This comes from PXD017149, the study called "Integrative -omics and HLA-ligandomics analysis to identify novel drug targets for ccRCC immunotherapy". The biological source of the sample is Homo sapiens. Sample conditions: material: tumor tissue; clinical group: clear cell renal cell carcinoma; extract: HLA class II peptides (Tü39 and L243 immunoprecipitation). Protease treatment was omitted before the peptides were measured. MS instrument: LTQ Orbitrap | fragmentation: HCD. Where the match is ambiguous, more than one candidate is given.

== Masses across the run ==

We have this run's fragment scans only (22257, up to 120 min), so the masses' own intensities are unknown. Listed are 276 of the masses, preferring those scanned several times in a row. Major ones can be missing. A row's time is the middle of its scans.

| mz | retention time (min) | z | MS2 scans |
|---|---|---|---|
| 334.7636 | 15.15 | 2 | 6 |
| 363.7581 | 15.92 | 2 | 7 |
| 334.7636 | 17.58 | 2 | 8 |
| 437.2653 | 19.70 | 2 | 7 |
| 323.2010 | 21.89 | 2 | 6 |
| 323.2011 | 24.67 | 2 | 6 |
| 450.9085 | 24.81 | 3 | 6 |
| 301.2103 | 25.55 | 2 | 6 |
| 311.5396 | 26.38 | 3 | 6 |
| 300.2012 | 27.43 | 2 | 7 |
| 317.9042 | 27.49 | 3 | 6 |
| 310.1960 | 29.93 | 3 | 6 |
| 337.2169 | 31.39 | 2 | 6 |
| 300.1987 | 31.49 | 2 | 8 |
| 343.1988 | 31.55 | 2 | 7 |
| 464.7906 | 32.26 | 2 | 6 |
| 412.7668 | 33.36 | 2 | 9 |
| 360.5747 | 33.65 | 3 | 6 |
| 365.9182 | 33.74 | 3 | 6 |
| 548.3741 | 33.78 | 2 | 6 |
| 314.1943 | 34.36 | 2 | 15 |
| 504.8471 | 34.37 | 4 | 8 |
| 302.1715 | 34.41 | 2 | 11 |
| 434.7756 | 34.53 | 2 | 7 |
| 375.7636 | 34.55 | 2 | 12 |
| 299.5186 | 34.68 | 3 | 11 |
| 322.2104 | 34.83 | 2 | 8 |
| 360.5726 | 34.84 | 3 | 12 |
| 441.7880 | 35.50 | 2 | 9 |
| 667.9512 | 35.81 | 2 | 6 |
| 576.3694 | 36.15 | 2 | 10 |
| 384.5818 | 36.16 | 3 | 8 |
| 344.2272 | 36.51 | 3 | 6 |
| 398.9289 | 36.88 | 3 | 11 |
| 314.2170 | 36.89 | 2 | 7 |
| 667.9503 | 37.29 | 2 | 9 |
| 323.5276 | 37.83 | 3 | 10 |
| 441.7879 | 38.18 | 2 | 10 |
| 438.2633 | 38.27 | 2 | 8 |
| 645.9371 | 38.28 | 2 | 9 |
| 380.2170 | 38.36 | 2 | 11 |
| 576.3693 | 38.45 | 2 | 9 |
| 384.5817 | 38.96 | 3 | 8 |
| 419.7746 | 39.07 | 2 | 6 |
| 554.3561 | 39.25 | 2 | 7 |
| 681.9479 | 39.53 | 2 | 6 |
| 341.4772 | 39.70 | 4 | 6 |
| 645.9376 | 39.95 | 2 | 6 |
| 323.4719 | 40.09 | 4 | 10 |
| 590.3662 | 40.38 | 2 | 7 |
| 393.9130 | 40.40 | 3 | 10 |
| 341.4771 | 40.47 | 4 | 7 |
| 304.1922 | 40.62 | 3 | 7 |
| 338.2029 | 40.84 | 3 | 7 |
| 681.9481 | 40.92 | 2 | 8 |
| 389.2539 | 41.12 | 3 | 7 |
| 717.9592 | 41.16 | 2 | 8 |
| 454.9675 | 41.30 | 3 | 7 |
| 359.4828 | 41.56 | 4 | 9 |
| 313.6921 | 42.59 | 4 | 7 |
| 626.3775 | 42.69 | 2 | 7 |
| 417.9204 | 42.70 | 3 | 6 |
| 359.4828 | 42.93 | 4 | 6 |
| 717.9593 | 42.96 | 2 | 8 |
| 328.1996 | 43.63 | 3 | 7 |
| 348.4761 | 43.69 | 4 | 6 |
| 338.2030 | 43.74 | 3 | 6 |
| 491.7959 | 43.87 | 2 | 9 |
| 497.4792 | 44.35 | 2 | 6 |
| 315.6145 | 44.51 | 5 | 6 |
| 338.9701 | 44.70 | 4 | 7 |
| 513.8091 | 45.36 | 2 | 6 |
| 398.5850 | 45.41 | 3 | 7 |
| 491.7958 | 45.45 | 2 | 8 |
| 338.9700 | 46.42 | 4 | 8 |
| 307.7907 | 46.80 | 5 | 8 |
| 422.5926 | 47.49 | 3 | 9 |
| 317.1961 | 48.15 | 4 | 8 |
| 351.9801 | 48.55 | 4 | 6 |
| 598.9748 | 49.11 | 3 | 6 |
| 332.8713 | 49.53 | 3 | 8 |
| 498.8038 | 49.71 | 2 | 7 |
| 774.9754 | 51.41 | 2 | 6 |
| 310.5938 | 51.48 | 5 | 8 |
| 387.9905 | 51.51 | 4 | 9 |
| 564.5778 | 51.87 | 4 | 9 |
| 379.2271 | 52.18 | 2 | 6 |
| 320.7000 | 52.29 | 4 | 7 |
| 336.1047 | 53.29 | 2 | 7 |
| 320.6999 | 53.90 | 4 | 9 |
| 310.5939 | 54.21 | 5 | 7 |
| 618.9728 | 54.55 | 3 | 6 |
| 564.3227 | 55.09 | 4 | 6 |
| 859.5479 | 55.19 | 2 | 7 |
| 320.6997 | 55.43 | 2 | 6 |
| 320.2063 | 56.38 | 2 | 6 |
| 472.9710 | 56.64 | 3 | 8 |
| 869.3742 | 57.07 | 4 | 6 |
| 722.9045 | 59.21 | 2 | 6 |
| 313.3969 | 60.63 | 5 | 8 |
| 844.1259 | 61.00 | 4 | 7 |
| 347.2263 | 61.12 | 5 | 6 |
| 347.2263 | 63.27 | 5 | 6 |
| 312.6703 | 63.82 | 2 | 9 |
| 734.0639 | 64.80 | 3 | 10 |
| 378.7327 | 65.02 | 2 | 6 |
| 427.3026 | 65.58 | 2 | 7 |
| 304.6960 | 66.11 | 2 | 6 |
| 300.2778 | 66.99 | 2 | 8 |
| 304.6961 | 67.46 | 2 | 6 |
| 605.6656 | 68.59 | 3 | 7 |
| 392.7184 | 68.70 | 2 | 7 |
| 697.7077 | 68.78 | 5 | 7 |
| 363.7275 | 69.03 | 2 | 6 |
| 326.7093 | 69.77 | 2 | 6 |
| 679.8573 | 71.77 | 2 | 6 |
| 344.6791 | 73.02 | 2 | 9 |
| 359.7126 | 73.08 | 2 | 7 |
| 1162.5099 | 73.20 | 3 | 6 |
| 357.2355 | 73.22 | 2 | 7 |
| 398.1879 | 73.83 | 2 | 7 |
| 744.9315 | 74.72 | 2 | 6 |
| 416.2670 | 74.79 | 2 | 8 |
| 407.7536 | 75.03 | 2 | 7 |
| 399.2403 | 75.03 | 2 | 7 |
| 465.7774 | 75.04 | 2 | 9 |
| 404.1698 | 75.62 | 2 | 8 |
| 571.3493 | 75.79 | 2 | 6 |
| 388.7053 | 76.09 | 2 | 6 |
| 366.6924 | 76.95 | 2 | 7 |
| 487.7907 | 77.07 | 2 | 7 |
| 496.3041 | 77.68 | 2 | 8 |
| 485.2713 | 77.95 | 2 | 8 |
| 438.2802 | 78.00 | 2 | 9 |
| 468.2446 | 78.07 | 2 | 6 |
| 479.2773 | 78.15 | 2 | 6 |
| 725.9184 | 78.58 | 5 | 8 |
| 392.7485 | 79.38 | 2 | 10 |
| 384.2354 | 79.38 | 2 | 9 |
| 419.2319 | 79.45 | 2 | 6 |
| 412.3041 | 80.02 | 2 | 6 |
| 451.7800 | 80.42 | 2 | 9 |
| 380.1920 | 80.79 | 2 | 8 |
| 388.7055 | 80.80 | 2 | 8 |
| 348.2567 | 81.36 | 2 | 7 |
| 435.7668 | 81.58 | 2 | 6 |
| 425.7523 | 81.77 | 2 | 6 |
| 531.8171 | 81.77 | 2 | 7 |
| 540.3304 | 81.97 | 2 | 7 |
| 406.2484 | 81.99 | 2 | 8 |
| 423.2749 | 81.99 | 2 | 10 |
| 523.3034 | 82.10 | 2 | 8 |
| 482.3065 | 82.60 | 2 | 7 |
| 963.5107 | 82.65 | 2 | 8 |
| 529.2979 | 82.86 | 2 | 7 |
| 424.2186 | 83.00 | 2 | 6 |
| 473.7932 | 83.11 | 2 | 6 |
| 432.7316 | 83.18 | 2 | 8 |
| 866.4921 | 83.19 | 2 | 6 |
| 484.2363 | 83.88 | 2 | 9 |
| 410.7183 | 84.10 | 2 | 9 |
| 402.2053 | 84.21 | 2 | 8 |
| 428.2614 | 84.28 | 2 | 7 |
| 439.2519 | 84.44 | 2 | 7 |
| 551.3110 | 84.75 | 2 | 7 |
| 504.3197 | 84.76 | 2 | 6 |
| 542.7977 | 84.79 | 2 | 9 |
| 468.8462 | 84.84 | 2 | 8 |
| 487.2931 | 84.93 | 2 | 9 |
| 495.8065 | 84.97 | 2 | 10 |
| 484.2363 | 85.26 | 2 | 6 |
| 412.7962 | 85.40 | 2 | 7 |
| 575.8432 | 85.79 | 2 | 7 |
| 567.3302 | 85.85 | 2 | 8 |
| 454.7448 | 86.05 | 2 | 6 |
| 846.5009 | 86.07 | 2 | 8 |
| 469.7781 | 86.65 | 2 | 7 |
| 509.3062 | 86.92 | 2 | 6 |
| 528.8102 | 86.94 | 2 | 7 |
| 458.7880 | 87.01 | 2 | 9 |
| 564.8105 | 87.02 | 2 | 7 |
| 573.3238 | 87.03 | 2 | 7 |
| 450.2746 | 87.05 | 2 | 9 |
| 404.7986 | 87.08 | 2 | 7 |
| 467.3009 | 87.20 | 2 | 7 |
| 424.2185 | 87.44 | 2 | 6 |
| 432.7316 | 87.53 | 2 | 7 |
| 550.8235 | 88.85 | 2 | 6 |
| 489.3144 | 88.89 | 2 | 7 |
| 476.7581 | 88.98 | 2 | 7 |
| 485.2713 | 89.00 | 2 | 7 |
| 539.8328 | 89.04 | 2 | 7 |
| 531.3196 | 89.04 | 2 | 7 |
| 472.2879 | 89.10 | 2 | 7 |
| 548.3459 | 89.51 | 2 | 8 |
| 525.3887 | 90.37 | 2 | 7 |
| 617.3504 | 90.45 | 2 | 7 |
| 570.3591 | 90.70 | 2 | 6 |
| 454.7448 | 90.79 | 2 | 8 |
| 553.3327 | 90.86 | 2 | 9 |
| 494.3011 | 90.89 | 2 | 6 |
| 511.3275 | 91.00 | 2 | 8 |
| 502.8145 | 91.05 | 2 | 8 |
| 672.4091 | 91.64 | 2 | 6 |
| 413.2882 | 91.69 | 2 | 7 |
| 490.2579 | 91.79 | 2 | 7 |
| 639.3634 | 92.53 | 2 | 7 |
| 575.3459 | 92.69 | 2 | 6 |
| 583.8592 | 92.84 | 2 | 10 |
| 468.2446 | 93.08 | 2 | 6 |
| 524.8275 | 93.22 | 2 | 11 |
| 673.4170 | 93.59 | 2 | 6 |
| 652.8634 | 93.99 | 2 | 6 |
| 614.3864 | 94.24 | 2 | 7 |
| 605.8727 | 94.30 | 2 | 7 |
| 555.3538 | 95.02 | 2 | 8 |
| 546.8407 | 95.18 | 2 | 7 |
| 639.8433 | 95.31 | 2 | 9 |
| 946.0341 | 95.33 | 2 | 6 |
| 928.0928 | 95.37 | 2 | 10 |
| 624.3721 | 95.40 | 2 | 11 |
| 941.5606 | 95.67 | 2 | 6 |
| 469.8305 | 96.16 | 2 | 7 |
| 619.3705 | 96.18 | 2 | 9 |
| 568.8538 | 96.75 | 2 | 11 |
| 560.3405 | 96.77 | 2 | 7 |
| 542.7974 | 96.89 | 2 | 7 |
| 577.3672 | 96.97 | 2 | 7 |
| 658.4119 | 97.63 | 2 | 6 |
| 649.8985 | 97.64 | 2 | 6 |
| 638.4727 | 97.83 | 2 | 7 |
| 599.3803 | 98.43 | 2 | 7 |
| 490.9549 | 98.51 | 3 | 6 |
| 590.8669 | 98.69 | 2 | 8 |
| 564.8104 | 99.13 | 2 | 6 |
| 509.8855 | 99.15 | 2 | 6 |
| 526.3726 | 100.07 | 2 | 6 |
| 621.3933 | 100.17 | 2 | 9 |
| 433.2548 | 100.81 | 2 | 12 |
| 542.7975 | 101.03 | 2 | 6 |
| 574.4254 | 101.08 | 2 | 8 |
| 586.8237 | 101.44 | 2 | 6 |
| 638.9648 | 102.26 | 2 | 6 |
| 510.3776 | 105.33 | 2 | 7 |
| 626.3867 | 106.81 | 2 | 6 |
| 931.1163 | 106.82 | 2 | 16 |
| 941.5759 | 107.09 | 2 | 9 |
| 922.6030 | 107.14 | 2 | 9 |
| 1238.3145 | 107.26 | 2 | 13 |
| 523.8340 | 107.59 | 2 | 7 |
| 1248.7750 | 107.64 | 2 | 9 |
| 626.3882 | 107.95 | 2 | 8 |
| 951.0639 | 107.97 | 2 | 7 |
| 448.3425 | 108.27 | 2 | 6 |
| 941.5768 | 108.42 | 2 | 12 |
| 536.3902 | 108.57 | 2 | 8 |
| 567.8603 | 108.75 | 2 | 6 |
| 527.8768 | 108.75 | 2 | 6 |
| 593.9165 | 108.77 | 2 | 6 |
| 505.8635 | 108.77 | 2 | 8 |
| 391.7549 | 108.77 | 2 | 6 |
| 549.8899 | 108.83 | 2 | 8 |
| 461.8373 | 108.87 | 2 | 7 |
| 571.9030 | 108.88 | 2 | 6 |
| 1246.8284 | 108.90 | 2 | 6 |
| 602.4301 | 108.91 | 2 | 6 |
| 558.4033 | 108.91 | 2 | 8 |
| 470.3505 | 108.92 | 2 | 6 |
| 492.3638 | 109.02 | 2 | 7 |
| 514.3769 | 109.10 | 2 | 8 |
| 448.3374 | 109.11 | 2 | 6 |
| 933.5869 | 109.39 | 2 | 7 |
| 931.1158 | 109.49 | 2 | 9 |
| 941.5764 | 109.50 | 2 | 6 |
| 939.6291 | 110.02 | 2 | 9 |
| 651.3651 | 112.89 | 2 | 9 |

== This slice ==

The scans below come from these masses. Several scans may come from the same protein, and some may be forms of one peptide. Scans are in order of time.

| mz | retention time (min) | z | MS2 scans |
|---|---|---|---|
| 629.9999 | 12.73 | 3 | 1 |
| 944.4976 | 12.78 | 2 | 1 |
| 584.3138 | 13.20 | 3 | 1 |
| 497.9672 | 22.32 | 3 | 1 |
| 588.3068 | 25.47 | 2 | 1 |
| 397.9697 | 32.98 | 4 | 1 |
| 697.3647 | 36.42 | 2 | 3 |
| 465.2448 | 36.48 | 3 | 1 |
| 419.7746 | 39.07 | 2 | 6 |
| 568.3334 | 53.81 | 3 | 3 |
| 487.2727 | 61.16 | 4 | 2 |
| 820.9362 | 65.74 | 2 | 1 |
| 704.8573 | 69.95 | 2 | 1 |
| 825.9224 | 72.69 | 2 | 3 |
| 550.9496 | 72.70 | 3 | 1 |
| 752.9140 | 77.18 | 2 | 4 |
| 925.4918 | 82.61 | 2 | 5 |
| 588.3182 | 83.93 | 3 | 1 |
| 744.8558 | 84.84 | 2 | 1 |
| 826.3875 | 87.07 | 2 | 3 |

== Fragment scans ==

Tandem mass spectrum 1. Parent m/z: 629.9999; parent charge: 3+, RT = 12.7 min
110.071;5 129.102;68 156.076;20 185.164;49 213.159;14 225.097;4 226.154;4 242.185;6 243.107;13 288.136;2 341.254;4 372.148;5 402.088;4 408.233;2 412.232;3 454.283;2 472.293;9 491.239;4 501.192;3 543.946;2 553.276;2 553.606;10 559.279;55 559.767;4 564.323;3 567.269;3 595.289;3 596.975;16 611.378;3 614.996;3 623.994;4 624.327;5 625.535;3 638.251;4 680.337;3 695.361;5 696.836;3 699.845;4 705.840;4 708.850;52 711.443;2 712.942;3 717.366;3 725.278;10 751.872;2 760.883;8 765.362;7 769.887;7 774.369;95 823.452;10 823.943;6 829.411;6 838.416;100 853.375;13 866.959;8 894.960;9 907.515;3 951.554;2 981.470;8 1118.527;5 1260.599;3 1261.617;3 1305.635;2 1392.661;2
Putative peptide: VIKMGVAAHKKSHEESH
Confidence: 0.99
Protein: Protein S100-A8 (S100A8, P05109)
Peaks accounted for: imm(H) (110.071); y(1) (156.076); a(2) (185.164); b(2) (213.159); y(2)-H2O (225.097); int IK (242.185); y(2) (243.107); int MGV (288.136); b(3) (341.254); y(3) (372.148); int AAHK (408.233); b(4)-H2O (454.283); b(4) (472.293); y(8)^2 (491.239); y(4) (501.192); y(15)^3 (559.279); y(9)^2 (559.767); y(10)^2 (595.289); y(16)^3 (596.975); p-H2O^3 (623.994); p-NH3^3 (624.327); y(5) (638.251); y(12)^2 (680.337); y(13)-H2O^2 (699.845); y(13)^2 (708.850); y(6) (725.278); y(14)-H2O^2 (765.362); y(14)^2 (774.369); y(15)-H2O^2 (829.411); y(15)^2 (838.416); y(7) (853.375); b(16)^2 (866.959); y(16)^2 (894.960); b(9) (907.515); y(8) (981.470); y(9) (1118.527); y(11) (1260.599); y(11) isotope (1261.617)

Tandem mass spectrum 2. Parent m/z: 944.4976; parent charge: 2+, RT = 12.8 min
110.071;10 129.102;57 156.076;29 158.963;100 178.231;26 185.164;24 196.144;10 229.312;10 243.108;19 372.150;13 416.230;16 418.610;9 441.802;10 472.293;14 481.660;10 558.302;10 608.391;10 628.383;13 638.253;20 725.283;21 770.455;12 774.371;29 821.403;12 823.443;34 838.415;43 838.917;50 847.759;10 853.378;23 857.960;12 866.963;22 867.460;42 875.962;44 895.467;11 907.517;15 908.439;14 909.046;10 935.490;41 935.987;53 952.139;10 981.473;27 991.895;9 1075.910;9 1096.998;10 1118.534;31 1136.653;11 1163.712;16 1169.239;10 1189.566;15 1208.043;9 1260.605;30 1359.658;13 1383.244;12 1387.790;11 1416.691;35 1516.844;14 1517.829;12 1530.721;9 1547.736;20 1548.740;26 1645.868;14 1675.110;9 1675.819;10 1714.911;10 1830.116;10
The same neutral mass as scan 1, at another charge and at about the same time. Shared peaks include scan 1's y(5), y(6), y(7), y(8), y(9), y(11), y(14)^2 and y(15)^2.
Putative peptide: VIKMGVAAHKKSHEESH
Confidence: 0.99
Protein: Protein S100-A8 (S100A8, P05109)
Peaks accounted for: imm(H) (110.071); y(1) (156.076); a(2) (185.164); y(2) (243.108); y(3) (372.150); int KMGV (416.230); b(4) (472.293); b(6) (628.383); y(5) (638.253); y(6) (725.283); b(8) (770.455); y(14)^2 (774.371); b(15)^2 (823.443); y(15)^2 (838.415); y(15)^2 isotope (838.917); y(7) (853.378); b(16)-H2O^2 (857.960); b(16)^2 (866.963); b(16)^2 isotope (867.460); b(9) (907.517); p-H2O^2 (935.490); p-NH3^2 (935.987); y(8) (981.473); y(9) (1118.534); b(11) (1163.712); y(10) (1189.566); y(11) (1260.605); y(12) (1359.658); b(13) (1387.790); y(13) (1416.691); b(14) (1516.844); b(14) isotope (1517.829); y(14)-NH3 (1530.721); y(14) (1547.736); y(14) isotope (1548.740); b(15) (1645.868); y(15) (1675.819); b(16)-H2O (1714.911)

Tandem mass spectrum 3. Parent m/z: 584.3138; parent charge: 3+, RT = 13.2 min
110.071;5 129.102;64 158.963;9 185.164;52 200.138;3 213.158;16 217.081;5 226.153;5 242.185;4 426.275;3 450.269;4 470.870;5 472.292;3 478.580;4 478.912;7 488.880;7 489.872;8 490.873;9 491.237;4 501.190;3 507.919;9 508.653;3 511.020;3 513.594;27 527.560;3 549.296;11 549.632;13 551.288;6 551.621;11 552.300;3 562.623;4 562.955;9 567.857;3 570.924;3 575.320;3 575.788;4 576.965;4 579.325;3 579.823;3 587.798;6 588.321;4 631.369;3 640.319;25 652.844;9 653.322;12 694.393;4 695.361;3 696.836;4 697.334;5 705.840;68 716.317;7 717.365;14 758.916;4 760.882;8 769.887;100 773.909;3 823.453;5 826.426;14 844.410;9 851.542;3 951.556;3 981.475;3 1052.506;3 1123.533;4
Compared with scan 1, the neutral mass is about 137.06 Da lighter. Recurring here: that scan's b(2) and b(4). Moved by the same mass, divided by the ion's charge: that scan's y(5) to 501.190 (y(4) here), y(7) to 716.317 (y(6) here), y(8) to 844.410 (y(7) here), y(9) to 981.475 (y(8) here), y(9)^2 to 491.237 (y(8)^2 here).
Putative peptide: VIKMGVAAHKKSHEES
Confidence: 0.99
Protein: Protein S100-A8 (S100A8, P05109)
Peaks accounted for: imm(H) (110.071); a(2) (185.164); b(2) (213.158); y(2)-H2O (217.081); int IK (242.185); b(4) (472.292); y(8)^2 (491.237); y(4) (501.190); y(14)^3 (513.594); y(15)^3 (551.288); y(15)^3 isotope (551.621); y(12)^2 (640.319); b(13)^2 (694.393); y(13)-H2O^2 (696.836); y(13)-H2O^2 isotope (697.334); y(13)^2 (705.840); y(6) (716.317); b(14)^2 (758.916); y(14)-H2O^2 (760.882); y(14)^2 (769.887); y(15)^2 (826.426); y(7) (844.410); y(8) (981.475); y(9) (1052.506); y(10) (1123.533)

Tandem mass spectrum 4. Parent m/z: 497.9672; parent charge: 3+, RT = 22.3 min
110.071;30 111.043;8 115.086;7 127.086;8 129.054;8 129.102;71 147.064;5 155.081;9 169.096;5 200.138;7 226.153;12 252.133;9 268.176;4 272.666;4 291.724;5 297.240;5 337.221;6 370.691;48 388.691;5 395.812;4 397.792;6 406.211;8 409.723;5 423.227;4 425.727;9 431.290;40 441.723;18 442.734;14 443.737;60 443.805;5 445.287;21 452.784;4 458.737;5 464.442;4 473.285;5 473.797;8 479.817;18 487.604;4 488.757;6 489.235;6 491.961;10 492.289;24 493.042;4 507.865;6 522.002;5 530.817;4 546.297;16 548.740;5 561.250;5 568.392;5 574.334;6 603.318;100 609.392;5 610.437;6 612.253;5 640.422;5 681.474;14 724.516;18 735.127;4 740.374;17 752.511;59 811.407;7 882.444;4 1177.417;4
Putative peptide: KRVLIAAHGNSLRG
Confidence: 0.99
Protein: Phosphoglycerate mutase 2 (PGAM2, P15259) (or a close relative)
Peaks accounted for: imm(H) (110.071); b(2)-NH3 (268.176); y(7)^2 (370.691); y(8)^2 (406.211); y(9)^2 (441.723); b(8)^2 (445.287); b(9)^2 (473.797); p-H2O^3 (491.961); p-NH3^3 (492.289); b(10)^2 (530.817); y(5) (546.297); b(11)^2 (574.334); y(6) (603.318); b(5) (610.437); b(6) (681.474); a(7) (724.516); y(7) (740.374); b(7) (752.511); y(8) (811.407); y(9) (882.444)

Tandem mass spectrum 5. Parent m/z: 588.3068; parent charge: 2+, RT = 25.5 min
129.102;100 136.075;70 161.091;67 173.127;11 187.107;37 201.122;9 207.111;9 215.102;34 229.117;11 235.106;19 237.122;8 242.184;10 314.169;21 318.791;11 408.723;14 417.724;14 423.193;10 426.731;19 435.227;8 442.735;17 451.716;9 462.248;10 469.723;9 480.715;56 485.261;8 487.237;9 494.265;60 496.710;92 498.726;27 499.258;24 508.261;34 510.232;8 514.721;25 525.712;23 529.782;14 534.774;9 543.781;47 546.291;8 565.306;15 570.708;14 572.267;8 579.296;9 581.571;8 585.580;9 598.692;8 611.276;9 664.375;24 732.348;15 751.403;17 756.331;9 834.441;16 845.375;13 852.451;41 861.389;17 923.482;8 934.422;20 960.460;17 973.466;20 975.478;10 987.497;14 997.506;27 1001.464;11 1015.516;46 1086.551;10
Putative peptide: no peptide assigned

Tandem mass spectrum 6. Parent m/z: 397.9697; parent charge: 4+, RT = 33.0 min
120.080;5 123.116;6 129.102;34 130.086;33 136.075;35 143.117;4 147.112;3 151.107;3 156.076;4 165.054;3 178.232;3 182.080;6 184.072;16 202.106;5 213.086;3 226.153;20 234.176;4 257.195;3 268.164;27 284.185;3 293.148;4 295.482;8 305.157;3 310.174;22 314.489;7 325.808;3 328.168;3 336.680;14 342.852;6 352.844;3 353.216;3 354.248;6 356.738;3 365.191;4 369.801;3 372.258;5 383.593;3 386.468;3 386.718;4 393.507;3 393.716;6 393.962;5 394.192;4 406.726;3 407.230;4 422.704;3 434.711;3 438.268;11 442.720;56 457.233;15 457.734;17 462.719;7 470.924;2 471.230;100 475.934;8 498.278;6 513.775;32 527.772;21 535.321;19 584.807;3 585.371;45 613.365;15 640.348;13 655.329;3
Putative peptide: PDRFRPDGLPKKY
Confidence: 0.99
Protein: Serum amyloid A-4 protein (SAA4, P35542)
Peaks accounted for: imm(F) (120.080); imm(Y) (136.075); y(1) (182.080); b(2) (213.086); int PK (226.153); int KK (257.195); y(4)^2 (268.164); y(2)-NH3 (293.148); b(7)^3 (295.482); y(2) (310.174); b(8)^3 (314.489); b(5)-NH3^2 (328.168); b(5)^2 (336.680); y(6)^2 (353.216); int PKK (354.248); p-NH3^4 (393.716); p-NH3^4 isotope (393.962); y(3) (438.268); b(7)^2 (442.720); b(8)-NH3^2 (462.719); b(8)^2 (471.230); b(9)^2 (527.772); y(4) (535.321); b(11)^2 (640.348); b(5)-NH3 (655.329)

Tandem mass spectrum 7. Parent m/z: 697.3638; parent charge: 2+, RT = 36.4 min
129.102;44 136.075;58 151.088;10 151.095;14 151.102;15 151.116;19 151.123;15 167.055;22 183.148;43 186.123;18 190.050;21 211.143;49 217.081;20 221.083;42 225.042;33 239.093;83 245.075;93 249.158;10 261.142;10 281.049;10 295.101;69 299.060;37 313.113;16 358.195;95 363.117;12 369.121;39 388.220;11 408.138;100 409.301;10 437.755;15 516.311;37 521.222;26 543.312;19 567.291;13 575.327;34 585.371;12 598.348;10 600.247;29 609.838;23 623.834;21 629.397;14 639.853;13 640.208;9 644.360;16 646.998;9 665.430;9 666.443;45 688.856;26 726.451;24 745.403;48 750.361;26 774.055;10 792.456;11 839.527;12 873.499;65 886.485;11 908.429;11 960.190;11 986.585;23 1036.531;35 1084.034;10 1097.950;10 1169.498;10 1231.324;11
Putative peptide: DEYLKTTGKPIE
Confidence: 0.99
Protein: Annexin A6 (ANXA6, P08133)
Peaks accounted for: imm(Y) (136.075); int PI-CO (183.148); int GK (186.123); int PI (211.143); a(2) (217.081); b(2) (245.075); y(2) (261.142); y(3) (358.195); int KTTG (388.220); b(3) (408.138); b(4) (521.222); y(5) (543.312); b(10)^2 (567.291); y(10)^2 (575.327); b(11)^2 (623.834); y(11)^2 (639.853); y(6) (644.360); y(7) (745.403); b(6) (750.361); y(8) (873.499); b(8) (908.429); y(9) (986.585); b(9) (1036.531)

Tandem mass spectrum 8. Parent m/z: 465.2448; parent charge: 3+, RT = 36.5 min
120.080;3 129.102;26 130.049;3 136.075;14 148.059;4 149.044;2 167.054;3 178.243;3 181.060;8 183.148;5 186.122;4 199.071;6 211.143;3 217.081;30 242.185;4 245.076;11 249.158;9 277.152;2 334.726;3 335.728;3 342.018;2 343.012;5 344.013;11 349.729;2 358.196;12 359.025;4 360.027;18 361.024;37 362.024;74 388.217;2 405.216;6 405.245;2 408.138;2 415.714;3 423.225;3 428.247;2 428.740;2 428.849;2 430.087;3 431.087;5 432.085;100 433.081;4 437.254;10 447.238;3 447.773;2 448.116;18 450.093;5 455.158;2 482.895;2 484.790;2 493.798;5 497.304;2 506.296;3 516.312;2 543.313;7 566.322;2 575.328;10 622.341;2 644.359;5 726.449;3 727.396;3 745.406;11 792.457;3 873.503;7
Same neutral mass as scan 7, at another charge and at about the same time. The peaks in common include scan 7's b(2), b(3), y(3), y(5), y(6), y(7), y(8) and y(10)^2.
Putative peptide: DEYLKTTGKPIE
Confidence: 0.99
Protein: Annexin A6 (ANXA6, P08133)
Peaks accounted for: y(1)-H2O (130.049); imm(Y) (136.075); y(1) (148.059); a(2) (217.081); b(2) (245.076); y(3) (358.196); int KTTG (388.217); int YLK (405.245); b(3) (408.138); y(8)-H2O^2 (428.247); y(8)-NH3^2 (428.740); y(8)^2 (437.254); y(9)-H2O^2 (484.790); y(9)^2 (493.798); int YLKT (506.296); y(5) (543.313); y(10)-H2O^2 (566.322); y(10)^2 (575.328); y(6) (644.359); y(7)-H2O (727.396); y(7) (745.406); y(8) (873.503)

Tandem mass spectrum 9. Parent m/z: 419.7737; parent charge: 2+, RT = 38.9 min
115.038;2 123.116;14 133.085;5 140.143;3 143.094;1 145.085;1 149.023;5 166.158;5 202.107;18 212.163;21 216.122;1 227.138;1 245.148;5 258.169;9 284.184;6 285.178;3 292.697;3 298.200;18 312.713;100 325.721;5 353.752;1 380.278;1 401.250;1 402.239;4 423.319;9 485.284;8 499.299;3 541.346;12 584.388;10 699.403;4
Putative peptide: no peptide assigned

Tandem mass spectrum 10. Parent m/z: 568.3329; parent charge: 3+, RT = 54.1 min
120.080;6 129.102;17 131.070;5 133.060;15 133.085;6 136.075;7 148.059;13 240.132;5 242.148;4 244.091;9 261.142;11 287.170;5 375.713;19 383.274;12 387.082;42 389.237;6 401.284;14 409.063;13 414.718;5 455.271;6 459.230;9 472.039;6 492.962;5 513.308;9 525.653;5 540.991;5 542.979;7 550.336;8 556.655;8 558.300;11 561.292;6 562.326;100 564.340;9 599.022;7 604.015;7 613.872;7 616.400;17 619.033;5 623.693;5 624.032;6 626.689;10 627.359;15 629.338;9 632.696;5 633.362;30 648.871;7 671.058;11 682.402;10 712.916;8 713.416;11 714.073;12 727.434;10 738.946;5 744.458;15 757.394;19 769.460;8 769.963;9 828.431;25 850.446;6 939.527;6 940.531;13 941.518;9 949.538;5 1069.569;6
Putative peptide: EPLHVAQALQKVKIE
Confidence: 0.99
Protein: Plasminogen activator inhibitor 1 (SERPINE1, P05121)
Peaks accounted for: y(1) (148.059); int LQ (242.148); y(2) (261.142); y(3) (389.237); b(8)-H2O^2 (414.718); y(12)^3 (455.271); b(4)-H2O (459.230); y(13)^3 (492.962); b(5)-H2O (558.300); p-H2O^3 (562.326); y(10)^2 (564.340); y(11)^2 (613.872); y(5) (616.400); b(6)-H2O (629.338); b(12)-H2O^2 (648.871); y(12)^2 (682.402); b(13)-H2O^2 (712.916); b(13)-NH3^2 (713.416); y(6)-NH3 (727.434); y(13)^2 (738.946); y(6) (744.458); b(7)-H2O (757.394); b(14)-H2O^2 (769.460); b(14)-H2O^2 isotope (769.963); b(8)-H2O (828.431); b(9)-H2O (941.518); b(10)-H2O (1069.569)

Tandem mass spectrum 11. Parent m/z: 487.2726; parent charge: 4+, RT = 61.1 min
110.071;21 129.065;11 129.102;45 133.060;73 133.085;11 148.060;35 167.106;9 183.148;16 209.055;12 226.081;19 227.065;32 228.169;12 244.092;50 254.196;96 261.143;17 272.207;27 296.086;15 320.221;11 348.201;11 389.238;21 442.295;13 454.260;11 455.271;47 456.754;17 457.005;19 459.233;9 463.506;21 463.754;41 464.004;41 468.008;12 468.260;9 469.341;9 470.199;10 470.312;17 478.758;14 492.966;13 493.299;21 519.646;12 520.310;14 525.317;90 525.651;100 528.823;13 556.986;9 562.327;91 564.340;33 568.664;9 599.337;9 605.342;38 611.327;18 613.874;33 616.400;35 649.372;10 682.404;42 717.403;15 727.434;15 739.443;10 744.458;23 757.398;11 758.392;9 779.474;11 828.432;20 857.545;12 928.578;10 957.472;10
Against scan 10, this peptide measures about 243.08 Da heavier. Shared peaks include that scan's y(3), y(5), y(6), y(10)^2, y(11)^2, y(12)^2, y(12)^3 and y(13)^3.
Putative peptide: DQEPLHVAQALQKVKIE
Confidence: 0.99
Protein: Plasminogen activator inhibitor 1 (SERPINE1, P05121)
Peaks accounted for: imm(H) (110.071); y(1) (148.060); b(2)-H2O (226.081); b(2)-NH3 (227.065); int KV (228.169); b(2) (244.092); y(2) (261.143); int PLH (348.201); y(3) (389.238); y(12)^3 (455.271); int KVKI (469.341); y(13)^3 (492.966); y(13)^3 isotope (493.299); y(9)-NH3^2 (520.310); y(14)^3 (525.317); y(14)^3 isotope (525.651); y(9)^2 (528.823); y(10)^2 (564.340); y(11)^2 (613.874); y(5) (616.400); y(12)^2 (682.404); y(6)-NH3 (727.434); y(6) (744.458); y(7) (857.545); y(8) (928.578)

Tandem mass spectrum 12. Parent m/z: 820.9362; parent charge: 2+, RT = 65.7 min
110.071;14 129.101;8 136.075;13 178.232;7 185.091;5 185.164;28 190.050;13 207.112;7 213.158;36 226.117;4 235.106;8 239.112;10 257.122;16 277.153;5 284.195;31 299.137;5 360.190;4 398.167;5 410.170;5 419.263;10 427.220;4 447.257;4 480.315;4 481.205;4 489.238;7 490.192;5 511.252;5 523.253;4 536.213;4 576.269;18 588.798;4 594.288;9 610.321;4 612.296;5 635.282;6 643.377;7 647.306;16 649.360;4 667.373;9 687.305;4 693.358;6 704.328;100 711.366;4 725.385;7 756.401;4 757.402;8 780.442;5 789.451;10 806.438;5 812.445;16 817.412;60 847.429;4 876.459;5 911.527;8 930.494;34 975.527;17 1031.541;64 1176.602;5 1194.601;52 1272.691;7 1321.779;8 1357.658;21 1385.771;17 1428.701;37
Putative peptide: LVAYYTLIGASGQRE
Confidence: 0.99
Protein: Complement C3 (C3, P01024)
Peaks accounted for: imm(Y) (136.075); a(2) (185.164); int AY-CO (207.112); b(2) (213.158); int AY (235.106); b(3) (284.195); int AYY (398.167); a(4) (419.263); b(4) (447.257); y(4) (489.238); y(5) (576.269); y(11)-H2O^2 (588.798); b(5) (610.321); y(6) (647.306); y(7)-NH3 (687.305); b(6)-H2O (693.358); y(7) (704.328); b(6) (711.366); b(7)-H2O (806.438); y(8) (817.412); y(9) (930.494); y(10) (1031.541); y(11)-H2O (1176.602); y(11) (1194.601); y(12) (1357.658); y(13) (1428.701)

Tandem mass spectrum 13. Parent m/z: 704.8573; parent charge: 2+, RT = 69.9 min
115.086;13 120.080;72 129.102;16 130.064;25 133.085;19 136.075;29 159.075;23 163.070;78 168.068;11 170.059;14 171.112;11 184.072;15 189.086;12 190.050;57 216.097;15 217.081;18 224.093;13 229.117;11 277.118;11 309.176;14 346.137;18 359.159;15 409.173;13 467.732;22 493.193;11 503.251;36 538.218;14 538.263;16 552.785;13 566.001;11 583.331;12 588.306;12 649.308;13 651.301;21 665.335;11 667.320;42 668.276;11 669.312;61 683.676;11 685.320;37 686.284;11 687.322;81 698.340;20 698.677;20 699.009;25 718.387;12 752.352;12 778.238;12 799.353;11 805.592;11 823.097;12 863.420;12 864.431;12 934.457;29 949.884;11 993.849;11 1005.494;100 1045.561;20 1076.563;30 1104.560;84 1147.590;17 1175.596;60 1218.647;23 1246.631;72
Putative peptide: DTFETLRAAVAASG
Confidence: 0.99
Protein: Transforming growth factor-beta-induced protein ig-h3 (TGFBI, Q15582)
Peaks accounted for: imm(F) (120.080); int AS (159.075); y(2) (163.070); int AV (171.112); a(2) (189.086); y(3)-H2O (216.097); b(2) (217.081); int FE (277.118); b(3)-H2O (346.137); b(8)^2 (467.732); b(4) (493.193); b(9)^2 (503.251); b(10)^2 (552.785); b(11)^2 (588.306); b(7) (863.420); b(7) isotope (864.431); b(8) (934.457); b(9) (1005.494); y(11) (1045.561); a(10) (1076.563); b(10) (1104.560); a(11) (1147.590); b(11) (1175.596); a(12) (1218.647); b(12) (1246.631)

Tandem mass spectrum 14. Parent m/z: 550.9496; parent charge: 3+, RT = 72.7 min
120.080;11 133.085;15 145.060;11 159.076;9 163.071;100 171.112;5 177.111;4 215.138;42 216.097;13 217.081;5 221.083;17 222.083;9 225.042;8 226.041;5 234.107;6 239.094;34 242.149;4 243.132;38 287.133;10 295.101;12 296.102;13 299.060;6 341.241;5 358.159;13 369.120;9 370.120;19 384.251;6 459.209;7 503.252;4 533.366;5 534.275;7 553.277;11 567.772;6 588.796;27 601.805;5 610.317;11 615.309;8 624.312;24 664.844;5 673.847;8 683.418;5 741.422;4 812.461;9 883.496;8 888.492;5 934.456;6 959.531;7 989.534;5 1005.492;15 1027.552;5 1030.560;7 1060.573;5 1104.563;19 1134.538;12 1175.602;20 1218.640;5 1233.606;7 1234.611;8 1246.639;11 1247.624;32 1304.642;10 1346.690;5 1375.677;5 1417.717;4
Against scan 13, the neutral mass is about 242.13 Da heavier. Recurring here: that scan's y(2). Moved by the same mass, divided by the ion's charge: that scan's b(2) to 459.209 (b(4) here), b(8)^2 to 588.796 (b(10)^2 here), b(9) to 1247.624 (b(11) here), b(9)^2 to 624.312 (b(11)^2 here), b(10) to 1346.690 (b(12) here).
Putative peptide: IEDTFETLRAAVAASG
Confidence: 0.99
Protein: Transforming growth factor-beta-induced protein ig-h3 (TGFBI, Q15582)
Peaks accounted for: imm(F) (120.080); y(2)-H2O (145.060); int AS (159.076); y(2) (163.071); int AV (171.112); a(2) (215.138); y(3)-H2O (216.097); int DT (217.081); y(3) (234.107); int AAV (242.149); b(2) (243.132); y(4)-H2O (287.133); b(3) (358.159); b(4) (459.209); b(9)^2 (553.277); b(10)^2 (588.796); b(11)-H2O^2 (615.309); b(11)^2 (624.312); b(12)-H2O^2 (664.844); b(12)^2 (673.847); y(11)-H2O (1027.552); y(12)-NH3 (1175.602); b(11) (1247.624); b(12) (1346.690); b(13) (1417.717)

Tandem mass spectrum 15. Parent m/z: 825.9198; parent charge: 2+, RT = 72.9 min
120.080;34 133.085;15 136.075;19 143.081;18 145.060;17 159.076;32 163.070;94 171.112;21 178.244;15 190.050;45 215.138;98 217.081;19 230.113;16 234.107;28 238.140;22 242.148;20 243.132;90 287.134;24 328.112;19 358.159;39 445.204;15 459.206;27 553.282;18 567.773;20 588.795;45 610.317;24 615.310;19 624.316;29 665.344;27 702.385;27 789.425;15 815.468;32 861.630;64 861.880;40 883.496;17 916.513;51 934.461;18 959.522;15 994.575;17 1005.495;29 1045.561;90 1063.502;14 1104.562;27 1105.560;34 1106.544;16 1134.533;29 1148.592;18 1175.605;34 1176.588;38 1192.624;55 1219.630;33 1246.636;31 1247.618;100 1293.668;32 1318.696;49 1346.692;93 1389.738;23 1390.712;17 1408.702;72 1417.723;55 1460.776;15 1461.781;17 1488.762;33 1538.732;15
Same neutral mass as scan 14, in a different charge state and at about the same time. The peaks in common include that scan's b(9)^2, b(10)^2, b(11), b(11)^2, b(12), b(13), y(2) and y(3).
Putative peptide: IEDTFETLRAAVAASG
Confidence: 0.99
Protein: Transforming growth factor-beta-induced protein ig-h3 (TGFBI, Q15582)
Peaks accounted for: imm(F) (120.080); int AA (143.081); y(2)-H2O (145.060); int AS (159.076); y(2) (163.070); int AV (171.112); a(2) (215.138); int DT (217.081); int AAS (230.113); y(3) (234.107); int AAV (242.148); b(2) (243.132); y(4)-H2O (287.134); b(3) (358.159); b(4) (459.206); b(9)^2 (553.282); b(10)^2 (588.795); b(11)-H2O^2 (615.310); b(11)^2 (624.316); y(8) (702.385); y(9) (815.468); y(10) (916.513); y(11) (1045.561); a(10) (1148.592); y(12)-NH3 (1175.605); b(10) (1176.588); y(12) (1192.624); a(11) (1219.630); b(11) (1247.618); y(13) (1293.668); a(12) (1318.696); b(12) (1346.692); a(13) (1389.738); y(14) (1408.702); b(13) (1417.723); a(14) (1460.776); a(14) isotope (1461.781); b(14) (1488.762)

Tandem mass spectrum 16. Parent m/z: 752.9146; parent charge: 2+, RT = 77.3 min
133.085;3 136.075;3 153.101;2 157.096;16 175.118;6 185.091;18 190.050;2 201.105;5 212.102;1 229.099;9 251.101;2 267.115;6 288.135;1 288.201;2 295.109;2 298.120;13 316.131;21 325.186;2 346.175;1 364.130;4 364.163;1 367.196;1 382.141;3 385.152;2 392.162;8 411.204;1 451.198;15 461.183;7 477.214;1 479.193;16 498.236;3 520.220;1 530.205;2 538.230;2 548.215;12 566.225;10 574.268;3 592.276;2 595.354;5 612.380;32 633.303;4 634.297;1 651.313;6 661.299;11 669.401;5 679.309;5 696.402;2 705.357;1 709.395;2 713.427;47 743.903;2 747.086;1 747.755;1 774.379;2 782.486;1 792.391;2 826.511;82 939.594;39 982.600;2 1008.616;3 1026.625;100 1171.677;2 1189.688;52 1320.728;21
Putative peptide: SPMYSIITPNILR
Confidence: 0.99
Protein: Complement C3 (C3, P01024)
Peaks accounted for: imm(Y) (136.075); a(2) (157.096); y(1) (175.118); b(2) (185.091); int PM-CO (201.105); int PN (212.102); int PM (229.099); int YS (251.101); int MY-CO (267.115); a(3) (288.135); y(2) (288.201); int MY (295.109); b(3)-H2O (298.120); b(3) (316.131); int PNI (325.186); int MYS-H2O (364.130); int MYS (382.141); int PMY (392.162); a(4) (451.198); b(4)-H2O (461.183); b(4) (479.193); a(5) (538.230); b(5)-H2O (548.215); b(5) (566.225); int PMYSI (592.276); y(10)^2 (595.354); y(5) (612.380); a(6) (651.313); b(6)-H2O (661.299); b(6) (679.309); y(6)-NH3 (696.402); int PMYSII (705.357); y(12)^2 (709.395); y(6) (713.427); p-H2O^2 (743.903); b(7)-H2O (774.379); b(7) (792.391); y(7) (826.511); y(8) (939.594); y(9)-H2O (1008.616); y(9) (1026.625); y(10)-H2O (1171.677); y(10) (1189.688); y(11) (1320.728)

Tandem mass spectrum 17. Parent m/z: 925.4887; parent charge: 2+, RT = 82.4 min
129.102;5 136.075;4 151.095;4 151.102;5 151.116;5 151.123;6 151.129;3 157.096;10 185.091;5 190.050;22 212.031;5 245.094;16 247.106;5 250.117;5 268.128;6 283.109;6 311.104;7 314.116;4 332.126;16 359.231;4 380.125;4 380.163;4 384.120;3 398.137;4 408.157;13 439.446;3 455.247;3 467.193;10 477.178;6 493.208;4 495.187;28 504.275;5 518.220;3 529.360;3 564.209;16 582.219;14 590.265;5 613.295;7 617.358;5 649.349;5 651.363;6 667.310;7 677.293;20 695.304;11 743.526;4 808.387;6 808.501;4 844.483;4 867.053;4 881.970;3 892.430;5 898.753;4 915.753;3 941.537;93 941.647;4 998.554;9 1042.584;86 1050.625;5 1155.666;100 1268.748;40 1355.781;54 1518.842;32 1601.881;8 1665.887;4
Relative to scan 16, the neutral mass is about 345.15 Da heavier. The peaks in common include scan 16's b(2). Shifted by that mass, divided by the ion's charge: scan 16's y(11) to 1665.887 (y(14) here), y(12)^2 to 881.970 (y(15)^2 here).
Putative peptide: SPM[+15.9949]YSIITPNILRLES
Confidence: 0.99
Protein: Complement C3 (C3, P01024)
Peaks accounted for: imm(Y) (136.075); a(2) (157.096); b(2) (185.091); int PM[+15.9949] (245.094); b(3)-CH4SO (268.128); int M[+15.9949]Y-CO (283.109); int M[+15.9949]Y (311.104); b(3)-H2O (314.116); b(3) (332.126); int M[+15.9949]YS-H2O (380.125); int M[+15.9949]YS (398.137); int PM[+15.9949]Y (408.157); a(4) (467.193); b(4)-H2O (477.178); b(4) (495.187); y(4) (504.275); b(5)-CH4SO (518.220); b(5)-H2O (564.209); b(5) (582.219); y(5) (617.358); a(6) (667.310); b(6)-H2O (677.293); b(6) (695.304); b(7) (808.387); y(7) (844.483); y(15)^2 (881.970); y(8) (941.537); y(9) (1042.584); y(10) (1155.666); y(11) (1268.748); y(12) (1355.781); y(13) (1518.842); y(14)-CH4SO (1601.881); y(14) (1665.887)

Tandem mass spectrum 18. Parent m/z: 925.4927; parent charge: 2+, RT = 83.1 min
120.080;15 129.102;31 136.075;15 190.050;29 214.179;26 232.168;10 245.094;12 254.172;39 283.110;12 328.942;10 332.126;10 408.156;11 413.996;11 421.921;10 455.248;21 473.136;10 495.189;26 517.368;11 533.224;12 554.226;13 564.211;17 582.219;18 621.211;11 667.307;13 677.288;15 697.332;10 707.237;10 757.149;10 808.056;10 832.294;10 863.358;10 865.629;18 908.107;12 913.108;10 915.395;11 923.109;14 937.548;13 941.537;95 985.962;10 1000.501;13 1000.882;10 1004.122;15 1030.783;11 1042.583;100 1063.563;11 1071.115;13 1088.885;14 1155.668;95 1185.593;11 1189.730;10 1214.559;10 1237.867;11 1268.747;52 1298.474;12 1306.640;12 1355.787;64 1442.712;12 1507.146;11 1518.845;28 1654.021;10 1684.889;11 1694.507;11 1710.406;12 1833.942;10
The same precursor as scan 17. Shared peaks include that scan's b(4), b(5), y(8), y(9), y(10), y(11), y(12) and y(13).
Putative peptide: SPM[+15.9949]YSIITPNILRLES
Confidence: 0.90
Protein: Complement C3 (C3, P01024)
Peaks accounted for: imm(Y) (136.075); int PM[+15.9949] (245.094); b(3) (332.126); int PM[+15.9949]Y (408.156); b(4) (495.189); a(5) (554.226); b(5)-H2O (564.211); b(5) (582.219); b(6)-H2O (677.288); y(8) (941.537); y(9) (1042.583); y(10) (1155.668); y(11) (1268.747); y(12) (1355.787); y(13) (1518.845)

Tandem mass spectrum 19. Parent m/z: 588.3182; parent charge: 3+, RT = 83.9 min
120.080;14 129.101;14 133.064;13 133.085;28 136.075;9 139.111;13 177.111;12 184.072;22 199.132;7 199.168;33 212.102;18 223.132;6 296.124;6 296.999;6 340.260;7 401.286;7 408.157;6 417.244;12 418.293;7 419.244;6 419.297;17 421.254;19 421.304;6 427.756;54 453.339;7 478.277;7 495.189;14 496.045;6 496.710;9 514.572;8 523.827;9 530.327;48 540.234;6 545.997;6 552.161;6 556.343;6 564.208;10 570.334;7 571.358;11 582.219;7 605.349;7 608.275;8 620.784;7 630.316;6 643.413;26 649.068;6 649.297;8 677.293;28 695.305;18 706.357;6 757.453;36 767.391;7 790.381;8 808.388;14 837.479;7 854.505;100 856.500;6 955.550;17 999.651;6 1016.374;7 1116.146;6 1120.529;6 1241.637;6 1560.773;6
Relative to scan 17, the neutral mass is about 87.03 Da lighter. The peaks in common include that scan's b(4), b(5), b(6) and b(7). Shifted by that mass: scan 17's y(4) to 417.244 (y(3) here), y(5) to 530.327 (y(4) here), y(7) to 757.453 (y(6) here), y(8) to 854.505 (y(7) here), y(9) to 955.550 (y(8) here).
Putative peptide: SPM[+15.9949]YSIITPNILRLE
Confidence: 0.98
Protein: Complement C3 (C3, P01024)
Peaks accounted for: imm(Y) (136.075); int PN (212.102); int PM[+15.9949]Y (408.157); y(3) (417.244); y(7)-NH3^2 (419.244); y(7)^2 (427.756); y(8)^2 (478.277); b(4) (495.189); y(4) (530.327); b(5)-H2O (564.208); b(5) (582.219); int PM[+15.9949]YSI (608.275); y(5) (643.413); b(6)-H2O (677.293); b(6) (695.305); y(6) (757.453); b(7)-H2O (790.381); b(7) (808.388); y(7)-NH3 (837.479); y(7) (854.505); y(8) (955.550); b(10) (1120.529)

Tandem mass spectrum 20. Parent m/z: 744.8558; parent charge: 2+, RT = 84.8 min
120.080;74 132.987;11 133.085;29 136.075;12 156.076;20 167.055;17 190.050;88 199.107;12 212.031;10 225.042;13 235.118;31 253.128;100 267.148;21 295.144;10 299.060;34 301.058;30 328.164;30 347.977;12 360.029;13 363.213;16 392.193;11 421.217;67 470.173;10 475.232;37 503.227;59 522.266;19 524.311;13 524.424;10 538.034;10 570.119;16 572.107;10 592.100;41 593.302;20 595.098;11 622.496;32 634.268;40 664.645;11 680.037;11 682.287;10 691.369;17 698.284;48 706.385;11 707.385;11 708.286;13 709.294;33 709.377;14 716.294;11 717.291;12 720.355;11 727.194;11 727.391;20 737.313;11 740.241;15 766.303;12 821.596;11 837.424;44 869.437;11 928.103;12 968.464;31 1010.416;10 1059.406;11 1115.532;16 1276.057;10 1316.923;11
Putative peptide: EPFFMMIATPAPH
Confidence: 0.99
Protein: N-acetylglucosamine-6-sulfatase (GNS, P15586)
Peaks accounted for: imm(F) (120.080); y(1) (156.076); a(2) (199.107); y(2)-H2O (235.118); y(2) (253.128); int PFF (392.193); y(4) (421.217); b(4)-H2O (503.227); y(5) (522.266); y(6) (593.302); b(5)-H2O (634.268); y(7) (706.385); y(8) (837.424); y(9) (968.464); y(10) (1115.532)

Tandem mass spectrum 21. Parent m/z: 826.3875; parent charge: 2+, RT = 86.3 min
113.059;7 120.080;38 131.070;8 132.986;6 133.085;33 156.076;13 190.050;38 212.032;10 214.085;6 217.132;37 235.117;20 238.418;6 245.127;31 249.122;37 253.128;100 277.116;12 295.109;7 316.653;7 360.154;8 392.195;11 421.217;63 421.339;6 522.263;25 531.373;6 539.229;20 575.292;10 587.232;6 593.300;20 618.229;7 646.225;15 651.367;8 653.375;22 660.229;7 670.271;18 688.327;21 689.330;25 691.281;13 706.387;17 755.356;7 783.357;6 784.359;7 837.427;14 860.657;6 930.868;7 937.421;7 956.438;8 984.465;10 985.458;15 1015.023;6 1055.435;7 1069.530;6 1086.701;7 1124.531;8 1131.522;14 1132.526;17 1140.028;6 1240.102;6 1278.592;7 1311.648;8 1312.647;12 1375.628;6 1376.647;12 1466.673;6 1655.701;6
Compared with scan 20, this peptide measures about 163.06 Da heavier. The peaks in common include scan 20's y(1), y(2), y(4), y(5), y(6), y(7) and y(8). Moved by the same mass: scan 20's y(9) to 1131.522 (y(10) here), y(10) to 1278.592 (y(11) here).
Putative peptide: FEPFFM[+15.9949]MIATPAPH
Confidence: 0.95
Protein: N-acetylglucosamine-6-sulfatase (GNS, P15586)
Peaks accounted for: imm(F) (120.080); y(1) (156.076); int PF-CO (217.132); y(2)-H2O (235.117); int PF (245.127); a(2) (249.122); y(2) (253.128); b(2) (277.116); int FM[+15.9949] (295.109); int PFF (392.195); y(4) (421.217); y(5) (522.263); int PFFM[+15.9949] (539.229); y(6)-H2O (575.292); y(6) (593.300); int PFFM[+15.9949]M (670.271); y(12)^2 (688.327); y(7) (706.387); int PFFM[+15.9949]MI (783.357); y(8) (837.427); y(9) (984.465); y(10) (1131.522); y(10) isotope (1132.526); y(11) (1278.592); y(12)-CH4SO (1311.648); y(12)-CH4SO isotope (1312.647)

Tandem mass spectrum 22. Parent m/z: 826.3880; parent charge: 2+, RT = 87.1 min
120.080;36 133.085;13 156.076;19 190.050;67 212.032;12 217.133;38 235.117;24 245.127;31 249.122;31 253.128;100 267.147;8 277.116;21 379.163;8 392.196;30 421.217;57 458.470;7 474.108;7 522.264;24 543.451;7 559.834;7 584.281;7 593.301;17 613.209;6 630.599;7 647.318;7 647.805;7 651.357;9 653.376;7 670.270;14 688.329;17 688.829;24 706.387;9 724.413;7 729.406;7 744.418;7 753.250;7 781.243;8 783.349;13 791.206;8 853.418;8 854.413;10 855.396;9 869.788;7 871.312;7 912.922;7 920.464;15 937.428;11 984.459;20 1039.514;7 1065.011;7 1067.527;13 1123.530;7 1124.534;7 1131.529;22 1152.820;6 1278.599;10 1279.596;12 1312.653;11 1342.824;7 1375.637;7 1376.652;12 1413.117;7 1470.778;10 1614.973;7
The same precursor as scan 21. A modification may sit on another residue here, which would move the fragments between the two sites. The peaks in common include scan 21's y(4), y(5), y(6), y(7), y(9), y(10), y(11) and y(12)^2.
Putative peptide: FEPFFMM[+15.9949]IATPAPH
Confidence: 0.95
Protein: N-acetylglucosamine-6-sulfatase (GNS, P15586)
Peaks accounted for: imm(F) (120.080); y(1) (156.076); int PF-CO (217.133); y(2)-H2O (235.117); int PF (245.127); a(2) (249.122); y(2) (253.128); b(2) (277.116); int PFF (392.196); y(4) (421.217); y(5) (522.264); y(6) (593.301); int PFFMM[+15.9949] (670.270); y(12)^2 (688.329); y(12)^2 isotope (688.829); y(7) (706.387); int PFFMM[+15.9949]I (783.349); y(8) (853.418); y(9)-CH4SO (920.464); y(9) (984.459); y(10)-CH4SO (1067.527); y(10) (1131.529); y(11) (1278.599); y(11) isotope (1279.596); y(12) (1375.637)

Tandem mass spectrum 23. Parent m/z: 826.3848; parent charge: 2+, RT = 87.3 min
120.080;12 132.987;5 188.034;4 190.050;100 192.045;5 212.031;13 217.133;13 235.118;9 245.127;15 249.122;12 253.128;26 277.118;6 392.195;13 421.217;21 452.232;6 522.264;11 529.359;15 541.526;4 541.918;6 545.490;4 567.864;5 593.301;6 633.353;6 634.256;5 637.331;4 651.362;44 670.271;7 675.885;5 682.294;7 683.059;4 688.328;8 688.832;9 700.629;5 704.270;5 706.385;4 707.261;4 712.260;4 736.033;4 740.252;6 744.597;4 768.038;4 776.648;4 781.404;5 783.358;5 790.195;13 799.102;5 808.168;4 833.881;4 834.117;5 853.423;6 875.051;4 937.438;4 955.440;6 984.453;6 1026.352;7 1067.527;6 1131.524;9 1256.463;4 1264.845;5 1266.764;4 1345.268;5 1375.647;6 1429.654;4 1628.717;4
Same precursor as scan 21. A modification may sit on another residue here, which would move the fragments between the two sites. The peaks in common include scan 21's y(2), y(4), y(5), y(6), y(7), y(9), y(10) and y(12)^2.
Putative peptide: FEPFFMM[+15.9949]IATPAPH
Confidence: 0.90
Also possible: FEPFFM[+15.9949]MIATPAPH (0.05)
Protein: N-acetylglucosamine-6-sulfatase (GNS, P15586)
Peaks accounted for, assuming the first: imm(F) (120.080); y(2)-H2O (235.118); a(2) (249.122); y(2) (253.128); b(2) (277.118); int PFF (392.195); y(4) (421.217); y(5) (522.264); y(6) (593.301); int PFFMM[+15.9949] (670.271); y(12)^2 (688.328); y(12)^2 isotope (688.832); y(7) (706.385); int PFFMM[+15.9949]I (783.358); y(8) (853.423); y(9) (984.453); y(10)-CH4SO (1067.527); y(10) (1131.524); y(12) (1375.647)

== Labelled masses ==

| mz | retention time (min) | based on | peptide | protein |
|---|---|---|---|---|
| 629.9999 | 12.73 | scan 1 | VIKMGVAAHKKSHEESH | S100A8 |
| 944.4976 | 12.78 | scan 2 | VIKMGVAAHKKSHEESH | S100A8 |
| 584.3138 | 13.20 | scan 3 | VIKMGVAAHKKSHEES | S100A8 |
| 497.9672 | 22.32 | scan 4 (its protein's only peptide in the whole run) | KRVLIAAHGNSLRG | PGAM2 (or a close relative) (rests on one peptide) |
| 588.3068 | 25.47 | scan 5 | unassigned | - |
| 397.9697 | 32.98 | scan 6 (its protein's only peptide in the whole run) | PDRFRPDGLPKKY | SAA4 (rests on one peptide) |
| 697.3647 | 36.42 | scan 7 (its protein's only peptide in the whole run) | DEYLKTTGKPIE | ANXA6 (rests on one peptide) |
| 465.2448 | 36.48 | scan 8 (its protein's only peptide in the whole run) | DEYLKTTGKPIE | ANXA6 (rests on one peptide) |
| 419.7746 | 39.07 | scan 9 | unassigned | - |
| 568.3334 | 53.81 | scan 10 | EPLHVAQALQKVKIE | SERPINE1 |
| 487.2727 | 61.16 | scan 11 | DQEPLHVAQALQKVKIE | SERPINE1 |
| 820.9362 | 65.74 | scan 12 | LVAYYTLIGASGQRE | C3 |
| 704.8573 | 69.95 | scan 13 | DTFETLRAAVAASG | TGFBI |
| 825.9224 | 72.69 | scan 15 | IEDTFETLRAAVAASG | TGFBI |
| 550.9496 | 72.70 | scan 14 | IEDTFETLRAAVAASG | TGFBI |
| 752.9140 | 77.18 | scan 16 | SPMYSIITPNILR | C3 |
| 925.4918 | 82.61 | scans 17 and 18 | SPM[+15.9949]YSIITPNILRLES | C3 |
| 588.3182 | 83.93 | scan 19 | SPM[+15.9949]YSIITPNILRLE | C3 |
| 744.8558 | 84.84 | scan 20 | EPFFMMIATPAPH | GNS |
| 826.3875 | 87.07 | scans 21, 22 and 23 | FEPFFM[+15.9949]MIATPAPH | GNS |

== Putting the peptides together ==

- Scans 1, 2 and 3: 2 peptides of Protein S100-A8 (S100A8, P05109). These scans cover residues 75-91 of its 93 residues.
- Scans 10 and 11: 2 peptides of Plasminogen activator inhibitor 1 (SERPINE1, P05121). These scans cover residues 334-350 of its 402 residues.
- Scans 12, 16, 17, 18 and 19: 4 peptides of Complement C3 (C3, P01024). These scans cover residues 23-38 and 531-545 of its 1663 residues.
- Scans 13, 14 and 15: 2 peptides of Transforming growth factor-beta-induced protein ig-h3 (TGFBI, Q15582). These scans cover residues 249-264 of its 683 residues.
- Scans 20, 21, 22 and 23: 2 peptides of N-acetylglucosamine-6-sulfatase (GNS, P15586). These scans cover residues 222-235 of its 552 residues.